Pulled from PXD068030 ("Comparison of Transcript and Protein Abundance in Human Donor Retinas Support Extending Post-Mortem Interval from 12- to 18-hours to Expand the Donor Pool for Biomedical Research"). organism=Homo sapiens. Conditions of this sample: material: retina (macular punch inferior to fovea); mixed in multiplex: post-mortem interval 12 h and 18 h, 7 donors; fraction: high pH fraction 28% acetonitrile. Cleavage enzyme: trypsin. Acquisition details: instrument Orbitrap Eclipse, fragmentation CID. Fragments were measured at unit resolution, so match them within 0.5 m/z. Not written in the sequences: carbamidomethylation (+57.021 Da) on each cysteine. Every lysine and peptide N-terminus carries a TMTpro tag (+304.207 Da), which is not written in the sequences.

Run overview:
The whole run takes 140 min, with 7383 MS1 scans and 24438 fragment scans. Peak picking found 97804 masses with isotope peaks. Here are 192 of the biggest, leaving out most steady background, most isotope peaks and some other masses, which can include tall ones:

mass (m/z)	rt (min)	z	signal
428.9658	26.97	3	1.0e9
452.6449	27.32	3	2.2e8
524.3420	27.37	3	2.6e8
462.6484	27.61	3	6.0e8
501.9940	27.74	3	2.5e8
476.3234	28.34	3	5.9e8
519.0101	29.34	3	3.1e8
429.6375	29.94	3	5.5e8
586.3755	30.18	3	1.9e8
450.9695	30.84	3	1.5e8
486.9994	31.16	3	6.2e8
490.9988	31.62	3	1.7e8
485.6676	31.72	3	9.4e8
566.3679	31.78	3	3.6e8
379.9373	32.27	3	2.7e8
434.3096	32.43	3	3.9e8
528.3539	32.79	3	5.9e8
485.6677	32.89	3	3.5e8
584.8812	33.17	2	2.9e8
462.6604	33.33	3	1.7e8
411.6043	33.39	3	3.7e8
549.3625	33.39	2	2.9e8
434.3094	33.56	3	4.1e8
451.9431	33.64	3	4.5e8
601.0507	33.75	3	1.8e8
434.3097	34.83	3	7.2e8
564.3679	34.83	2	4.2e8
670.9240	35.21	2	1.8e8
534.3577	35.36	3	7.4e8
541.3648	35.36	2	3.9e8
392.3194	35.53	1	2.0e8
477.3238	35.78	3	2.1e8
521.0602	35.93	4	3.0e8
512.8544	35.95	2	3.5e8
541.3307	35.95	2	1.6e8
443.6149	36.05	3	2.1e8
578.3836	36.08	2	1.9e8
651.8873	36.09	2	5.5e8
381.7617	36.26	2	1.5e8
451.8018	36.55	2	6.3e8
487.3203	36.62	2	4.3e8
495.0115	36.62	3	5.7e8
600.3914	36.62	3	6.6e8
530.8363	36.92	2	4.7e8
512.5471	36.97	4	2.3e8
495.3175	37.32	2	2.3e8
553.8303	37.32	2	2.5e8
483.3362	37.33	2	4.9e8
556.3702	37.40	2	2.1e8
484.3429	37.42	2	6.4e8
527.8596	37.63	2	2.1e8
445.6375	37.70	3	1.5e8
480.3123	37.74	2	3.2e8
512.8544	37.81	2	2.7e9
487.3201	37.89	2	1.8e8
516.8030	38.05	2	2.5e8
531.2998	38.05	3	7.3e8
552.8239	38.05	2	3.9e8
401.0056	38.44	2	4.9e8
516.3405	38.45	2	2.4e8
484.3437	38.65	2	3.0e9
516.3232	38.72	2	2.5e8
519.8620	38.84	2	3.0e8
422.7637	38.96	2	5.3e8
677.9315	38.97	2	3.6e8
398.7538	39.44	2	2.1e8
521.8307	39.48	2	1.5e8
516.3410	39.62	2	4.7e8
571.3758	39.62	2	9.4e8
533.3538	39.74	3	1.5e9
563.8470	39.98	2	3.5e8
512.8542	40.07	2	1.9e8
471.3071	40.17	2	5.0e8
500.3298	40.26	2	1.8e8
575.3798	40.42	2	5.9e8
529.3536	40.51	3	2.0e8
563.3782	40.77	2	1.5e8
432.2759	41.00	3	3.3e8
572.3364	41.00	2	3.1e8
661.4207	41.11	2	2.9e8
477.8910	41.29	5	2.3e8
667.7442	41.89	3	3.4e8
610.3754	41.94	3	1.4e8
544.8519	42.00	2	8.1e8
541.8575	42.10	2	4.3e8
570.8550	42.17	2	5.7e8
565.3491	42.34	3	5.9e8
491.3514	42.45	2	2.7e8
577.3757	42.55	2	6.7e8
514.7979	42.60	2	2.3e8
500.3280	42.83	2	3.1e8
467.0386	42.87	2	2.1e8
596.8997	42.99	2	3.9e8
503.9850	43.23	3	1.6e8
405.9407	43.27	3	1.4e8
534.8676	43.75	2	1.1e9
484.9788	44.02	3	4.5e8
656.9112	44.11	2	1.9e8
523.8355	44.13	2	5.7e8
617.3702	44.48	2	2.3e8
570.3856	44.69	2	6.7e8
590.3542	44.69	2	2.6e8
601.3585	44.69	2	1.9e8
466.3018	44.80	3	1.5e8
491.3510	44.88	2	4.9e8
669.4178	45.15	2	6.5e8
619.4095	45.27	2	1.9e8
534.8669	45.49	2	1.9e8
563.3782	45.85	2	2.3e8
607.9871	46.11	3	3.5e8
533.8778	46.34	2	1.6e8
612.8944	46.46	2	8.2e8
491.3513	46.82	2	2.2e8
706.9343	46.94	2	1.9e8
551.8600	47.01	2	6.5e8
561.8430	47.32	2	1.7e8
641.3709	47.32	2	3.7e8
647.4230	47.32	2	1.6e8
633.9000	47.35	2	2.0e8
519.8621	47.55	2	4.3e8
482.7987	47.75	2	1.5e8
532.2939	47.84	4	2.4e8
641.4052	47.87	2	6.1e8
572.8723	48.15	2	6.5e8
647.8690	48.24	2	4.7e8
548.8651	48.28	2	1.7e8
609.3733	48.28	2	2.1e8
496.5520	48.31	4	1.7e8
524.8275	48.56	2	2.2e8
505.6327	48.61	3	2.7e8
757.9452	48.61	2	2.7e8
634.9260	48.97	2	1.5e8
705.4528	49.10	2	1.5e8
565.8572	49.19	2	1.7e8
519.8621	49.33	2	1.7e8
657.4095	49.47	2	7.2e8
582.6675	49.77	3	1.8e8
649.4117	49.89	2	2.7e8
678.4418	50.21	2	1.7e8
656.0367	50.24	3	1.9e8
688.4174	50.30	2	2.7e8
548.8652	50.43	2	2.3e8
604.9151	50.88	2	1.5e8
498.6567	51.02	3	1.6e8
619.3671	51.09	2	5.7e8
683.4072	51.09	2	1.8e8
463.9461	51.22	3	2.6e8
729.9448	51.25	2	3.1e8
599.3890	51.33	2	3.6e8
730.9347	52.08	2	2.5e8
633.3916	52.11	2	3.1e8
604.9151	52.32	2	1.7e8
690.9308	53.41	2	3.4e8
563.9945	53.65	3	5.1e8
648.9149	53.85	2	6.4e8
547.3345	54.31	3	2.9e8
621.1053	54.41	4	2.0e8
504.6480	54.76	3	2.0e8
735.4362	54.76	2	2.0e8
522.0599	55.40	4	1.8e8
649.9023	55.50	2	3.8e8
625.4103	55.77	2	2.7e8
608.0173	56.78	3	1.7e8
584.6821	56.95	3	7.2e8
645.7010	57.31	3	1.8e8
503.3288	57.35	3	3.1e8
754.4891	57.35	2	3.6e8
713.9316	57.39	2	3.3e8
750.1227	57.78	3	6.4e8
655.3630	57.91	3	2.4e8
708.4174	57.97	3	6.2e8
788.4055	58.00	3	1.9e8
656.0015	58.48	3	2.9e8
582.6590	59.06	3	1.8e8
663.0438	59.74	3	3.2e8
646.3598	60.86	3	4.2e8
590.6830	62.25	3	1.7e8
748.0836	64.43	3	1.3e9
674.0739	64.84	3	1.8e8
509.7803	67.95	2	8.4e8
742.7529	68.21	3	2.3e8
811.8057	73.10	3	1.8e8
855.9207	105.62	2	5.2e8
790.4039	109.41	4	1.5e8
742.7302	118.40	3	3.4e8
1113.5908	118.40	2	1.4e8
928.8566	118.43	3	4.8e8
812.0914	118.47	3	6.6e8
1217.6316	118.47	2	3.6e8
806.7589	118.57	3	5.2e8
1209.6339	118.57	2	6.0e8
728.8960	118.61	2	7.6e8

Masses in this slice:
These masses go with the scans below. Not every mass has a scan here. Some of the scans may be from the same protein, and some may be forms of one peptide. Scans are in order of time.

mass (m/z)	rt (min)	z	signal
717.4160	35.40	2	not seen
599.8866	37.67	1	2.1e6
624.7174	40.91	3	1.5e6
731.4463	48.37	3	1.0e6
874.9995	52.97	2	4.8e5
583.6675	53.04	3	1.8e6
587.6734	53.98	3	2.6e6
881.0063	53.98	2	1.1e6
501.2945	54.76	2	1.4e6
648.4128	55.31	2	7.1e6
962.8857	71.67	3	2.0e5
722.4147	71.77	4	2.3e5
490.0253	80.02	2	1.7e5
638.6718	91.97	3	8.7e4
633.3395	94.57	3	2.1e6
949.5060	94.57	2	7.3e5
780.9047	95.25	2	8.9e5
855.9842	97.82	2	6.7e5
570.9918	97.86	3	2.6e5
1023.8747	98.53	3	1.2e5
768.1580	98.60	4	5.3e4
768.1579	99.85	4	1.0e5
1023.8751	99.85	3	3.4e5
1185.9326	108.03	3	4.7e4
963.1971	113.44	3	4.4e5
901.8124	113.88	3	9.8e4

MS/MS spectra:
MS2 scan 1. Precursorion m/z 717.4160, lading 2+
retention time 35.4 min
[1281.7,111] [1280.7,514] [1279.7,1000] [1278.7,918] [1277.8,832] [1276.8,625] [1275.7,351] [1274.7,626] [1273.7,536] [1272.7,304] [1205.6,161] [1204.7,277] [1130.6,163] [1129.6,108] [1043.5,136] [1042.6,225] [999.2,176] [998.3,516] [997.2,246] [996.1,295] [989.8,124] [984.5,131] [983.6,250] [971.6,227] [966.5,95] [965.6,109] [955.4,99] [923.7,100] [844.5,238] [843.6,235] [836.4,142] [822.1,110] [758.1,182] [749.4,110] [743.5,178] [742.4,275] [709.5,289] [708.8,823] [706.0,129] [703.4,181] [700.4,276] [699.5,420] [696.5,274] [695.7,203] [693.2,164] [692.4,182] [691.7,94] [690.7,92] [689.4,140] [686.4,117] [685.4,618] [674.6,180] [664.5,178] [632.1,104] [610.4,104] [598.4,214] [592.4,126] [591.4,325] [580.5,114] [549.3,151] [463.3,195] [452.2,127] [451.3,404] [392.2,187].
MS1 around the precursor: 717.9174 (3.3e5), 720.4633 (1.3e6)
Assignments: 451.3 (y1) | 598.4 (y2) | 685.4 (y3) | 742.4 (y4) | 843.6 (y5) | 971.6 (y6) | 1042.6 (y7) | 392.2 (b1) | 463.3 (b2) | 591.4 (b3) | 692.4 (b4) | 749.4 (b5) | 836.4 (b6) | 983.6 (b7) | 580.5 (y2-H2O) | 965.6 (b7-H2O) | 708.8 (parent-H2O²⁺) | 452.2 (y1+i) | 592.4 (b3+i) | 686.4 (y3+i) | 984.5 (b7+i) | 1043.5 (y7+i)
Putative peptide: SAQTGSFK 99%

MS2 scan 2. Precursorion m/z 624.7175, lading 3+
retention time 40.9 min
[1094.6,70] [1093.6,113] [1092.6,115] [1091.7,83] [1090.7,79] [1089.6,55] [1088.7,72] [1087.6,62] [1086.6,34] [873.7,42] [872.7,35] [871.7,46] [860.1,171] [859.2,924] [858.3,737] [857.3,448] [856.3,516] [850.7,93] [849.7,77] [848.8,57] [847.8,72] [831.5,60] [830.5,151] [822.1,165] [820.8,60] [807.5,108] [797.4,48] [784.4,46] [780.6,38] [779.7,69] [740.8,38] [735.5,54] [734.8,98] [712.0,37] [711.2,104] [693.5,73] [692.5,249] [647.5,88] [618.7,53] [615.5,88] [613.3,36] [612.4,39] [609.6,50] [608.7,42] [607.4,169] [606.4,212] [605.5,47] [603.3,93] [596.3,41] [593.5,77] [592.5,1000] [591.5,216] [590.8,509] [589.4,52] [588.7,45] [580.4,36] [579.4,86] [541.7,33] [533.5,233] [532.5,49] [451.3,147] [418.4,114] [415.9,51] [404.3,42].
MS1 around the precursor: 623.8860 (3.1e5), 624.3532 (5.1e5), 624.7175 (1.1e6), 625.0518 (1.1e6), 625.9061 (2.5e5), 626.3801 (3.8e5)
Assignments: 451.3 (y1) | 579.4 (y2) | 692.5 (y3) | 807.5 (y4) | 734.8 (y7²⁺) | 533.5 (b4²⁺) | 590.8 (b5²⁺) | 647.5 (b6²⁺) | 580.4 (y2+i) | 693.5 (y3+i)
Putative peptide: VNKDDIQK 70%

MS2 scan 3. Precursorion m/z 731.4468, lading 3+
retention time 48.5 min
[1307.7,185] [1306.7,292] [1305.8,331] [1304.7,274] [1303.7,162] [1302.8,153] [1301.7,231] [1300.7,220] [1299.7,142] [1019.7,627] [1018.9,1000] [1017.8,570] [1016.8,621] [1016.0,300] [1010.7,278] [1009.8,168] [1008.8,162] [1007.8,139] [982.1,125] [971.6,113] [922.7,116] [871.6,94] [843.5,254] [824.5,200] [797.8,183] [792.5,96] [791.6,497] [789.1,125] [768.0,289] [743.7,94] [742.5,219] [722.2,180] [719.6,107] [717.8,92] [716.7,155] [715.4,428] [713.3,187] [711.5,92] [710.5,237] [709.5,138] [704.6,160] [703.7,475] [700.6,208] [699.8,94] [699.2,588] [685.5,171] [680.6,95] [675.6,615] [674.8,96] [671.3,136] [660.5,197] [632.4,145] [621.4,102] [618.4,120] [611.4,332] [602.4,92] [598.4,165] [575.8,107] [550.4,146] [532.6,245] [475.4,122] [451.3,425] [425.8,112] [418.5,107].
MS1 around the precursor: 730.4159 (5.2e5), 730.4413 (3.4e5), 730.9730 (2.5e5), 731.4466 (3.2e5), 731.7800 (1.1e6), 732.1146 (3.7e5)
Compared with scan 1, this peptide measures about 758.50 Da heavier. The peaks in common include that scan's y1, y2, y3, y4, y5 and y6.
Assignments: 451.3 (y1) | 598.4 (y2) | 685.5 (y3) | 742.5 (y4) | 843.5 (y5) | 971.6 (y6) | 425.8 (b2²⁺) | 475.4 (b3²⁺) | 532.6 (b4²⁺) | 611.4 (b6²⁺) | 675.6 (b7²⁺) | 797.8 (b10²⁺) | 871.6 (b11²⁺) | 789.1 (b10-H2O²⁺) | 709.5 (a1)
Putative peptide: KIVNSAQTGSFK 99%

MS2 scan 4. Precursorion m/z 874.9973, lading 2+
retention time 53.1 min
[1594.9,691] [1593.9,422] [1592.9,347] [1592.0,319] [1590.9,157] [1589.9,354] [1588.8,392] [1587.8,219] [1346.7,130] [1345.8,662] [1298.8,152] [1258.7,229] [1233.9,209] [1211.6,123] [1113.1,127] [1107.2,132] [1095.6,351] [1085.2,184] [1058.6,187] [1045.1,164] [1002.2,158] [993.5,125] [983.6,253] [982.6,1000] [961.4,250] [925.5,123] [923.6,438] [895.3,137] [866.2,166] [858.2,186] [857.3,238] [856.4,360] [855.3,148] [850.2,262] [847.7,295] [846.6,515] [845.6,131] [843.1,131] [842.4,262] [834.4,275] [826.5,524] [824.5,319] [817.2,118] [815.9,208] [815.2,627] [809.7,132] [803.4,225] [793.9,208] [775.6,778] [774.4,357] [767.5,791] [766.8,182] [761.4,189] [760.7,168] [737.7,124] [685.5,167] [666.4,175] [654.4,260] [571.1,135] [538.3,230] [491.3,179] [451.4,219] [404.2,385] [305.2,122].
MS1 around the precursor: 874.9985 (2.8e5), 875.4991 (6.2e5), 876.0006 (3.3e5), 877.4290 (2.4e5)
Assignments: 451.4 (y1) | 538.3 (y2) | 666.4 (y3) | 826.5 (y4) | 925.5 (y5) | 982.6 (y6) | 1095.6 (y7) | 1258.7 (y8) | 1345.8 (y9) | 404.2 (b1) | 491.3 (b2) | 654.4 (b3) | 767.5 (b4) | 824.5 (b5) | 923.6 (b6) | 1211.6 (b8) | 1298.8 (b9) | 866.2 (parent-H2O²⁺) | 983.6 (y6+i) | 1346.7 (y9+i)
Putative peptide: VSYIGVCQSK 99%

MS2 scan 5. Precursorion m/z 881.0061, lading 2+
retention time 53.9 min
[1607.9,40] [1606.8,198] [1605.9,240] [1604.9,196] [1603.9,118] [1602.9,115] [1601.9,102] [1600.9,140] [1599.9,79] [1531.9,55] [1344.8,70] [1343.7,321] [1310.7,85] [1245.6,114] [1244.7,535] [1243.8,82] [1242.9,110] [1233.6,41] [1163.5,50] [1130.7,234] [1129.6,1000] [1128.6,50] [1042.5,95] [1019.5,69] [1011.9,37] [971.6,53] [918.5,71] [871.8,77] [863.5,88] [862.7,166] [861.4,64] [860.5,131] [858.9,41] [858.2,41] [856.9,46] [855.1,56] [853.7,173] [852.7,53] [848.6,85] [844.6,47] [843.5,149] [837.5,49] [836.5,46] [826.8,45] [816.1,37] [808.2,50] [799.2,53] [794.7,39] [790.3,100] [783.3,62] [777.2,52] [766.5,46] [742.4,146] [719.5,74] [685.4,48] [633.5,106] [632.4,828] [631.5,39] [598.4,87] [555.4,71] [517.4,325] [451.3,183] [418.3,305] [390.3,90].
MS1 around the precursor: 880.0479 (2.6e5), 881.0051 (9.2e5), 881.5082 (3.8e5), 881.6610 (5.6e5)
Relative to scan 1, the neutral mass is about 327.18 Da heavier. Recurring here: scan 1's y1, y2, y3, y4, y5, y6 and y7. Moved by the same mass: that scan's b1 to 719.5 (b4 here), b3 to 918.5 (b6 here), b4 to 1019.5 (b7 here), b6 to 1163.5 (b9 here), b7 to 1310.7 (b10 here).
Assignments: 451.3 (y1) | 598.4 (y2) | 685.4 (y3) | 742.4 (y4) | 843.5 (y5) | 971.6 (y6) | 1042.5 (y7) | 1129.6 (y8) | 1244.7 (y9) | 1343.7 (y10) | 418.3 (b1) | 517.4 (b2) | 632.4 (b3) | 719.5 (b4) | 918.5 (b6) | 1019.5 (b7) | 1163.5 (b9) | 1310.7 (b10) | 390.3 (a1) | 633.5 (b3+i) | 844.6 (y5+i) | 1130.7 (y8+i) | 1245.6 (y9+i) | 1344.8 (y10+i)
Putative peptide: IVN(deam)SAQTGSFK 99%

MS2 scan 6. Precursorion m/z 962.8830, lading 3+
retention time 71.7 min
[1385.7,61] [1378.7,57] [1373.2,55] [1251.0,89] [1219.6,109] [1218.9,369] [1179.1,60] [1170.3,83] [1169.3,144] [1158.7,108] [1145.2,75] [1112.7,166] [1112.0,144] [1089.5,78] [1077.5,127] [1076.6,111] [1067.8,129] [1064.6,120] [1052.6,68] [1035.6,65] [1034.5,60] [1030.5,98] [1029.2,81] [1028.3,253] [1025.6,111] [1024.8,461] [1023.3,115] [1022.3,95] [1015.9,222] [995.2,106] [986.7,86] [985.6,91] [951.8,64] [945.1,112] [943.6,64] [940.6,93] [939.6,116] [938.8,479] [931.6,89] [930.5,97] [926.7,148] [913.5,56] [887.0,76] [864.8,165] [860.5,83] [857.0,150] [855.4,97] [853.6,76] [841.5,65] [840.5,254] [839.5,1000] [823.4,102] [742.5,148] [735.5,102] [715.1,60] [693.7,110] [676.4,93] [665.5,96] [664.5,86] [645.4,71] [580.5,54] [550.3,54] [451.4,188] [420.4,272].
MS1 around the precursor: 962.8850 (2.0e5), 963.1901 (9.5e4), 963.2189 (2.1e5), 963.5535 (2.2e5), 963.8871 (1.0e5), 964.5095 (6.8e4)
Assignments: 451.4 (y1) | 645.4 (y3) | 742.5 (y4) | 839.5 (y5) | 420.4 (y5²⁺) | 860.5 (b5) | 1030.5 (b7) | 1158.7 (b8) | 1385.7 (b10) | 693.7 (b10²⁺) | 857.0 (b13²⁺) | 938.8 (b14²⁺) | 1024.8 (b16²⁺) | 1218.9 (b20²⁺) | 1169.3 (y19-H2O²⁺) | 1112.7 (b18-H2O²⁺) | 840.5 (y5+i)
Putative peptide: INSQLVAQQVAQQYATPPPPK 90%

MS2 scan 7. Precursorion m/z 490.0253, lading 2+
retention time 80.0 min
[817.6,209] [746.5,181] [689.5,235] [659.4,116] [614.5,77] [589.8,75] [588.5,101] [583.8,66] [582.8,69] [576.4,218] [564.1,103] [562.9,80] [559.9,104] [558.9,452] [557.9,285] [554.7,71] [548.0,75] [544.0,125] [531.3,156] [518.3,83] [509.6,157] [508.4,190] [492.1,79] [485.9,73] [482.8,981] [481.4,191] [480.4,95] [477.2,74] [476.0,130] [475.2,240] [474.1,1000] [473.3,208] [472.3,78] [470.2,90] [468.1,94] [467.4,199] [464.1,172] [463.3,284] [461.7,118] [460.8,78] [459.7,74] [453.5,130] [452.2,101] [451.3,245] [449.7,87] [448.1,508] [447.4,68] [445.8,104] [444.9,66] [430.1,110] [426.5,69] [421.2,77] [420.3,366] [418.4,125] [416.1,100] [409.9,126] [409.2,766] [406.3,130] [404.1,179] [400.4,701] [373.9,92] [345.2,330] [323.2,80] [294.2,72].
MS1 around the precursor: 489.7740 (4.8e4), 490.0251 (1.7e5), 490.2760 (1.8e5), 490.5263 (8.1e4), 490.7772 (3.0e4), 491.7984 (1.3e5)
Assignments: none made
Putative peptide: unidentified

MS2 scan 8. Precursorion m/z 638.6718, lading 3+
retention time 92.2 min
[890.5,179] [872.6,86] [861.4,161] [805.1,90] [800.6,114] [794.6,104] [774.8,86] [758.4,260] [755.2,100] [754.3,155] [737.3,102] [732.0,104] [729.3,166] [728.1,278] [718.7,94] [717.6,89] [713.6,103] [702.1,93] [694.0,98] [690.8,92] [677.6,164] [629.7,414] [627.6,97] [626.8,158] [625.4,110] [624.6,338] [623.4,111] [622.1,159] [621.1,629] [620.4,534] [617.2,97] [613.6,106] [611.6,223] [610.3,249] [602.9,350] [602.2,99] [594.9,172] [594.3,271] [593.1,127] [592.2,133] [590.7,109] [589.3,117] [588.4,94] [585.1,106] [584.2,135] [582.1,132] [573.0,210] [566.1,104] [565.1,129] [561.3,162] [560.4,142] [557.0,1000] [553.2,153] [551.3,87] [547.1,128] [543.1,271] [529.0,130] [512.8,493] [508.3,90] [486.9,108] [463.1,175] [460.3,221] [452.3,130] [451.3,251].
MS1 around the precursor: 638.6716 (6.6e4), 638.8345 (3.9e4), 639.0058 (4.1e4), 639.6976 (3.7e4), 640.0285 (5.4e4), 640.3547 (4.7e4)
Assignments: 460.3 (y4) | 561.3 (y5) | 890.5 (y8) | 621.1 (b8²⁺) | 728.1 (b10²⁺)
Putative peptide: CVDM(ox)VVSELTATIR 60%

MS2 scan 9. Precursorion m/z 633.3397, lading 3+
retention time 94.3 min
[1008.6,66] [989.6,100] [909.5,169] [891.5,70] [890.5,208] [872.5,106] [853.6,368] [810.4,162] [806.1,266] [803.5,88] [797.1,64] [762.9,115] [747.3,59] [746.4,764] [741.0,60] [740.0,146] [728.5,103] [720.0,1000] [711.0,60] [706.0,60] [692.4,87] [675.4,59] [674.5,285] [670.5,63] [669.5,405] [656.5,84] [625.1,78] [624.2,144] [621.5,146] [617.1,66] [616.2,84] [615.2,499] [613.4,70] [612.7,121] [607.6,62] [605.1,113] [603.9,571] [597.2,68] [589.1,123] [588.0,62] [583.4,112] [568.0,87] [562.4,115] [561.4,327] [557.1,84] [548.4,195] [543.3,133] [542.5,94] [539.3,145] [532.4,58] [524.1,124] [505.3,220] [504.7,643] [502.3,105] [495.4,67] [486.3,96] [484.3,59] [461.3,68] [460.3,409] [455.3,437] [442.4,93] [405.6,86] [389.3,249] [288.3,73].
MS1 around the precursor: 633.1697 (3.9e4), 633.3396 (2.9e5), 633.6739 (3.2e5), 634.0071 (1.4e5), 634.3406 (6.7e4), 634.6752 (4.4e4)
Assignments: 288.3 (y2) | 389.3 (y3) | 460.3 (y4) | 561.4 (y5) | 674.5 (y6) | 803.5 (y7) | 890.5 (y8) | 989.6 (y9) | 495.4 (y9²⁺) | 810.4 (b4) | 909.5 (b5) | 455.3 (b5²⁺) | 1008.6 (b6) | 548.4 (b7²⁺) | 612.7 (b8²⁺) | 669.5 (b9²⁺) | 720.0 (b10²⁺) | 806.1 (b12²⁺) | 543.3 (y5-H2O) | 872.5 (y8-H2O) | 486.3 (y9-H2O²⁺) | 539.3 (b7-H2O²⁺) | 603.9 (b8-H2O²⁺) | 711.0 (b10-H2O²⁺) | 746.4 (b11-H2O²⁺) | 797.1 (b12-H2O²⁺) | 853.6 (b13-H2O²⁺) | 461.3 (y4+i) | 562.4 (y5+i) | 675.4 (y6+i)
Putative peptide: CVDMVVSELTATIR 99%

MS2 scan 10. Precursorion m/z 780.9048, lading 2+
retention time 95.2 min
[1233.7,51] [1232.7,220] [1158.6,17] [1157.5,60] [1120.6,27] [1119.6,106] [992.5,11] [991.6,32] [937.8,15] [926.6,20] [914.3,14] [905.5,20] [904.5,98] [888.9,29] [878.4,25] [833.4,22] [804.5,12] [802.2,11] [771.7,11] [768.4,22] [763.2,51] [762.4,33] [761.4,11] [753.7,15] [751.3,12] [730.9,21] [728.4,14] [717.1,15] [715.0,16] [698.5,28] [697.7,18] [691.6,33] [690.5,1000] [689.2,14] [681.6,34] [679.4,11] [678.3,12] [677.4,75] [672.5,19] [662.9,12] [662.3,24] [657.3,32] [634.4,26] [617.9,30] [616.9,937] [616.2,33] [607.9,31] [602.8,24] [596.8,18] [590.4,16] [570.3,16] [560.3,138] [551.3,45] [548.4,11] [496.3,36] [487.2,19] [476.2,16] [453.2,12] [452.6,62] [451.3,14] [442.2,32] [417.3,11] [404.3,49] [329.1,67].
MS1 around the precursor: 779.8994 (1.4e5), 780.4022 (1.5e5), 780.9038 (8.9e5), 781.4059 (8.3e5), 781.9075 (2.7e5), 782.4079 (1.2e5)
Assignments: 329.1 (y2) | 442.2 (y3) | 570.3 (y4) | 657.3 (y5) | 1157.5 (y10) | 404.3 (b1) | 762.4 (b4) | 833.4 (b5) | 904.5 (b6) | 991.6 (b7) | 1119.6 (b8) | 1232.7 (b9) | 905.5 (b6+i) | 992.5 (b7+i) | 1120.6 (b8+i) | 1158.6 (y10+i) | 1233.7 (b9+i)
Putative peptide: VWGDAASQIFY 99%

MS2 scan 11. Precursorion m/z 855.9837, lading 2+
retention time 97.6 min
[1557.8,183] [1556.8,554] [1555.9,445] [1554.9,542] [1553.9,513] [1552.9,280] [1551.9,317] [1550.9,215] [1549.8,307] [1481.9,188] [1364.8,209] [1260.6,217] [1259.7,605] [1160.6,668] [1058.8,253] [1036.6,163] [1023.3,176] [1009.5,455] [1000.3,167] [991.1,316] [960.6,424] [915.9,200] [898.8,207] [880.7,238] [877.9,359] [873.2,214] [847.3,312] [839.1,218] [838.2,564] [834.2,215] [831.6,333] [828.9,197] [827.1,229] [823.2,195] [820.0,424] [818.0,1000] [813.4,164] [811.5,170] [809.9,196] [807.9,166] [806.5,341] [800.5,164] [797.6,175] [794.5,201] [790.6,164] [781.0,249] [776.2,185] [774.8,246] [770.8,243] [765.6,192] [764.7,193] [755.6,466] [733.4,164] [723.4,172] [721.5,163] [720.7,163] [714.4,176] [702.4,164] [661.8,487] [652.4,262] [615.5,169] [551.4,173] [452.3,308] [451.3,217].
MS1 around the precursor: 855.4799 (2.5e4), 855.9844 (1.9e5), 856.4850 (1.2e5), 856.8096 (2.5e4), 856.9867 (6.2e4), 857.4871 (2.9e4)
Assignments: 702.4 (y6) | 831.6 (y7) | 960.6 (y8) | 1160.6 (y10) | 1259.7 (y11) | 452.3 (b1) | 551.4 (b2) | 652.4 (b3) | 880.7 (b5) | 1009.5 (b6) | 1364.8 (b9) | 733.4 (b4-H2O) | 723.4 (a4) | 847.3 (parent-H2O²⁺) | 1260.6 (y11+i)
Putative peptide: FVTVEELLETAR 99%

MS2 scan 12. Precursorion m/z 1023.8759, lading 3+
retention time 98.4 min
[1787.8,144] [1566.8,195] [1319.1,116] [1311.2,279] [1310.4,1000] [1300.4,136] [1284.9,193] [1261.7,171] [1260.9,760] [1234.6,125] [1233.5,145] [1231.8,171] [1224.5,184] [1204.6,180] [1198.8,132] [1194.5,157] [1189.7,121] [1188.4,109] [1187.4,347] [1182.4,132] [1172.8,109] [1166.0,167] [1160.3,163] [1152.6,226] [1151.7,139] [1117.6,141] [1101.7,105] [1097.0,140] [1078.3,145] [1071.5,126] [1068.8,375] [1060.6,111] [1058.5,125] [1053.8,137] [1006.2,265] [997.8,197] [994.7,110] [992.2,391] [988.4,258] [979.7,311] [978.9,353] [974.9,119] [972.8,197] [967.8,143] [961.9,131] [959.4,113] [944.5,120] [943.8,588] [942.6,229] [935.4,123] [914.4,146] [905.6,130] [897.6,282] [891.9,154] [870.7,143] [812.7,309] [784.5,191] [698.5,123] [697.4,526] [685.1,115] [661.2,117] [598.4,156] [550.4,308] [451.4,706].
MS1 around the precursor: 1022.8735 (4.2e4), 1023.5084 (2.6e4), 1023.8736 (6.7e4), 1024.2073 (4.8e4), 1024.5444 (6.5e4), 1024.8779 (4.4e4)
Assignments: 451.4 (y1) | 550.4 (y2) | 697.4 (y3) | 897.6 (y5) | 942.6 (b5) | 1566.8 (b11) | 812.7 (b12²⁺) | 943.8 (b14²⁺) | 978.9 (b15²⁺) | 1151.7 (b18²⁺) | 1187.4 (b19²⁺) | 1260.9 (b20²⁺) | 1310.4 (b21²⁺) | 1078.3 (b17-H2O²⁺) | 698.5 (y3+i)
Putative peptide: AFYQQPDADIIGYVASEEAFVK 90%

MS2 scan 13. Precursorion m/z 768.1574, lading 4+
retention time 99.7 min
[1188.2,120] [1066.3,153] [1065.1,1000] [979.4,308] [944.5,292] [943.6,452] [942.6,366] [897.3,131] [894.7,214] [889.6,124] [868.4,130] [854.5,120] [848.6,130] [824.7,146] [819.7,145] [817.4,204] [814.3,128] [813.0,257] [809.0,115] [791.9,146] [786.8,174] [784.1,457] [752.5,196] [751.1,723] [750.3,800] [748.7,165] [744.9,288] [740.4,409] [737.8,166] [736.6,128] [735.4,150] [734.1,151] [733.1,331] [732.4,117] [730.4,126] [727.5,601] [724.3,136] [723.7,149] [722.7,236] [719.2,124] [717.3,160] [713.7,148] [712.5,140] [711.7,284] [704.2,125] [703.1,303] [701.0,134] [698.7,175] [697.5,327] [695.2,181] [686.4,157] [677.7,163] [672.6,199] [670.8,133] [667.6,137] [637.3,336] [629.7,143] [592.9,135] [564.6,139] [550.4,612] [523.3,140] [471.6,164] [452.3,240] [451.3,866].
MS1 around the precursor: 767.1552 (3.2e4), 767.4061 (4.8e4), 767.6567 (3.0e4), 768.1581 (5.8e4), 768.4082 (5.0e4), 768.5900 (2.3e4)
Same neutral mass as scan 12, in a different charge state. The peaks in common include that scan's b5, b14²⁺, y1, y2 and y3.
Assignments: 451.3 (y1) | 550.4 (y2) | 697.5 (y3) | 752.5 (y11²⁺) | 809.0 (y12²⁺) | 523.3 (b2) | 686.4 (b3) | 814.3 (b4) | 942.6 (b5) | 784.1 (b11²⁺) | 943.6 (b14²⁺) | 979.4 (b15²⁺) | 452.3 (y1+i) | 698.7 (y3+i)
Putative peptide: AFYQQPDADIIGYVASEEAFVK 99%

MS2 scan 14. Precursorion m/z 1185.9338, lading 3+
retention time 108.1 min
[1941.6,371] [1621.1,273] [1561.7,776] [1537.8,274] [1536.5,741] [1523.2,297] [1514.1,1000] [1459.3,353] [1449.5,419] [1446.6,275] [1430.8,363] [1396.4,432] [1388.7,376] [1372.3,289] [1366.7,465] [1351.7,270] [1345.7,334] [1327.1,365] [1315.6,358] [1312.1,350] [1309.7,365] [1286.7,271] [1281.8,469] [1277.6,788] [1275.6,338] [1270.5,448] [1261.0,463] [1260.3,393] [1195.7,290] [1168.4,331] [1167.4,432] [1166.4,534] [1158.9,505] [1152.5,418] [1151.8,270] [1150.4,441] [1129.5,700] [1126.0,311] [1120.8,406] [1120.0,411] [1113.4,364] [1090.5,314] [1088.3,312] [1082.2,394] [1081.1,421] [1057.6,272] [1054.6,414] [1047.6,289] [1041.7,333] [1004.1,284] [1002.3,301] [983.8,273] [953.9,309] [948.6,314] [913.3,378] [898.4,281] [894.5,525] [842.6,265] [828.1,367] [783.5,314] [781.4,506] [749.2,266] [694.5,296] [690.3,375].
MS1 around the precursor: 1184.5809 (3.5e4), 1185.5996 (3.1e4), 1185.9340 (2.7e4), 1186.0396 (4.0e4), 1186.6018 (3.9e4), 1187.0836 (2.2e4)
Assignments: 694.5 (y3) | 781.4 (y4) | 894.5 (y5) | 1054.6 (y6) | 1312.1 (y20²⁺) | 1275.6 (b9) | 1388.7 (b10) | 1621.1 (b12) | 1004.1 (b16-H2O²⁺) | 1047.6 (b17-H2O²⁺)
Putative peptide: LDDAVNVDEIMTDTSTSYLLCISENK with an M+1 precursor 90%

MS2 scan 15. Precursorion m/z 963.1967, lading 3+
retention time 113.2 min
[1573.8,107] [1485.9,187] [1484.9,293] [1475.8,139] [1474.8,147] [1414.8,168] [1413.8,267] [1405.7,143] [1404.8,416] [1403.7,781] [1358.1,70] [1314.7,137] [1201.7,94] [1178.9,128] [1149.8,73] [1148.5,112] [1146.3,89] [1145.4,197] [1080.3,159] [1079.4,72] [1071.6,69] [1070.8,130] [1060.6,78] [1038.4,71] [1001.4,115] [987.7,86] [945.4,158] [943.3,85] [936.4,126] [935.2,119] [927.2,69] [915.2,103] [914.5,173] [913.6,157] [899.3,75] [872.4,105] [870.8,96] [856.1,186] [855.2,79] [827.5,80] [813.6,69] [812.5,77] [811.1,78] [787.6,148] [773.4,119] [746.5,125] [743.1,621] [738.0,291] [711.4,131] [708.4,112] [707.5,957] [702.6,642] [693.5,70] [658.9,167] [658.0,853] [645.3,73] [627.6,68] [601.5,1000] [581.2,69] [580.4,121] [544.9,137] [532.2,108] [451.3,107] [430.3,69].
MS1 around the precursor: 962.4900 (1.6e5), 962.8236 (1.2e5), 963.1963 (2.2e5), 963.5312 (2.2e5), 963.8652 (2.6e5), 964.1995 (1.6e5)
Assignments: 532.2 (y4) | 645.3 (y5) | 773.4 (y6) | 872.4 (y7) | 1001.4 (y8) | 1148.5 (y9) | 1403.7 (y12) | 702.6 (y12²⁺) | 1474.8 (y13) | 738.0 (y13²⁺) | 1573.8 (y14) | 787.6 (y14²⁺) | 746.5 (b4) | 430.3 (b5²⁺) | 544.9 (b7²⁺) | 1201.7 (b8) | 601.5 (b8²⁺) | 1314.7 (b9) | 658.0 (b9²⁺) | 1413.8 (b10) | 707.5 (b10²⁺) | 1484.9 (b11) | 743.1 (b11²⁺) | 870.8 (b14²⁺) | 1178.9 (b19²⁺) | 693.5 (y12-H2O²⁺) | 811.1 (b13-H2O²⁺) | 935.2 (b15-H2O²⁺) | 1060.6 (a7) | 1404.8 (y12+i) | 1414.8 (b10+i) | 1475.8 (y13+i) | 1485.9 (b11+i)
Putative peptide: IN(deam)NVIDNLIVAPGTFEVQIEEVR 70% / INN(deam)VIDNLIVAPGTFEVQIEEVR 25%

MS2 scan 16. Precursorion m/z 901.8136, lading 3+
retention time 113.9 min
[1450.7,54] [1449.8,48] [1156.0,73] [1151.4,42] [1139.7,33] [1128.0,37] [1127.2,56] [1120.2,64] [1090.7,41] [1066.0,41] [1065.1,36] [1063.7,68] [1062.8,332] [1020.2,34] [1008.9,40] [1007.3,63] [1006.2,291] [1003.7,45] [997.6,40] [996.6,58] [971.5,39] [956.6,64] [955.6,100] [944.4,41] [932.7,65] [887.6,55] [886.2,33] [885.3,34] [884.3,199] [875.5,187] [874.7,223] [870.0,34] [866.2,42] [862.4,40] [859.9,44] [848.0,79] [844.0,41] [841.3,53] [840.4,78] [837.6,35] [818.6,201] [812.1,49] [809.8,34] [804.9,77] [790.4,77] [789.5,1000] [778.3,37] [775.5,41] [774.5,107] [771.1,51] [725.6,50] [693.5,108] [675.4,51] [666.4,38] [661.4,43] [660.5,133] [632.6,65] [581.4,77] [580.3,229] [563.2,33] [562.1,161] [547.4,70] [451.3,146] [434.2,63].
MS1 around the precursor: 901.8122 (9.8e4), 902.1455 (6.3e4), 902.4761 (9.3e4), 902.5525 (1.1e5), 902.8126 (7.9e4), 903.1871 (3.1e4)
Assignments: 451.3 (y1) | 580.3 (y2) | 693.5 (y3) | 955.6 (y5) | 774.5 (b4) | 887.6 (b5) | 1449.8 (b10) | 818.6 (b11²⁺) | 874.7 (b12²⁺) | 1062.8 (b15²⁺) | 1006.2 (b14²⁺ or y14-H2O²⁺) | 581.4 (y2+i) | 775.5 (b4+i) | 956.6 (y5+i) | 1450.7 (b10+i)
Putative peptide: EQLVLDCSAEWLDFLEK 99%

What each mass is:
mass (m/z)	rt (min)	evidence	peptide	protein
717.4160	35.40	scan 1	SAQTGSFK	ATP5MG (or a close relative)
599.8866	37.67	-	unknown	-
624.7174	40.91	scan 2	VNKDDIQK (uncertain)	MYH10 (or a close relative), if the peptide is right
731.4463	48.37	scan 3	KIVNSAQTGSFK	ATP5MG
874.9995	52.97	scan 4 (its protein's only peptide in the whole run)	VSYIGVCQSK	OCIAD2 (rests on one peptide)
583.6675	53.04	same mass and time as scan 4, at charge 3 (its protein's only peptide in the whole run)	VSYIGVCQSK	OCIAD2 (rests on one peptide)
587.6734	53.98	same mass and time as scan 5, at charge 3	IVN(deam)SAQTGSFK	ATP5MG
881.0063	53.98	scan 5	IVN(deam)SAQTGSFK	ATP5MG
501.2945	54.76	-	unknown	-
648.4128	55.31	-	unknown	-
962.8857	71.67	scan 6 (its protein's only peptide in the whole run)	INSQLVAQQVAQQYATPPPPK	RYBP (rests on one peptide)
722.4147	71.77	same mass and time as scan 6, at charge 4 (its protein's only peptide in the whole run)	INSQLVAQQVAQQYATPPPPK	RYBP (rests on one peptide)
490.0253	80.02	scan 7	unknown	-
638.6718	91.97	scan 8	CVDM(ox)VVSELTATIR (uncertain)	a variant or close relative of DNM1, if the peptide is right
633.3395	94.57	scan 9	CVDMVVSELTATIR	a variant or close relative of DNM1
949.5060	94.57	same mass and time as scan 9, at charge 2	CVDMVVSELTATIR	a variant or close relative of DNM1
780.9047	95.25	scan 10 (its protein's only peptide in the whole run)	VWGDAASQIFY	SLC6A9 (rests on one peptide)
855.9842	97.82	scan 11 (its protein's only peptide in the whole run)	FVTVEELLETAR	TCP11L1 (rests on one peptide)
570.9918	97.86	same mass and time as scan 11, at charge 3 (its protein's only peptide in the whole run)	FVTVEELLETAR	TCP11L1 (rests on one peptide)
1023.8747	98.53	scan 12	AFYQQPDADIIGYVASEEAFVK	CLTB
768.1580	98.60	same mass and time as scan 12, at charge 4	AFYQQPDADIIGYVASEEAFVK	CLTB
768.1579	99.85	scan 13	AFYQQPDADIIGYVASEEAFVK	CLTB
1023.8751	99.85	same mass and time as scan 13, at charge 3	AFYQQPDADIIGYVASEEAFVK	CLTB
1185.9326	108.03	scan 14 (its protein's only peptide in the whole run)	LDDAVNVDEIMTDTSTSYLLCISENK with an M+1 precursor	MSH3 (rests on one peptide)
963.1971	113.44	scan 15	IN(deam)NVIDNLIVAPGTFEVQIEEVR (site uncertain)	ILF2
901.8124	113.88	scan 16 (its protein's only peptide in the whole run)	EQLVLDCSAEWLDFLEK	MSH3 (rests on one peptide)

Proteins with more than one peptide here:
- Scans 1, 3 and 5: 3 peptides of ATP synthase F(0) complex subunit g, mitochondrial (ATP5MG, O75964). These scans cover residues 55-66 of its 103 residues. 1 of the peptides could also come from a close relative.
- Scans 14 and 16: 2 peptides of DNA mismatch repair protein Msh3 (MSH3, P20585). These scans cover residues 350-375 and 797-813 of its 1137 residues.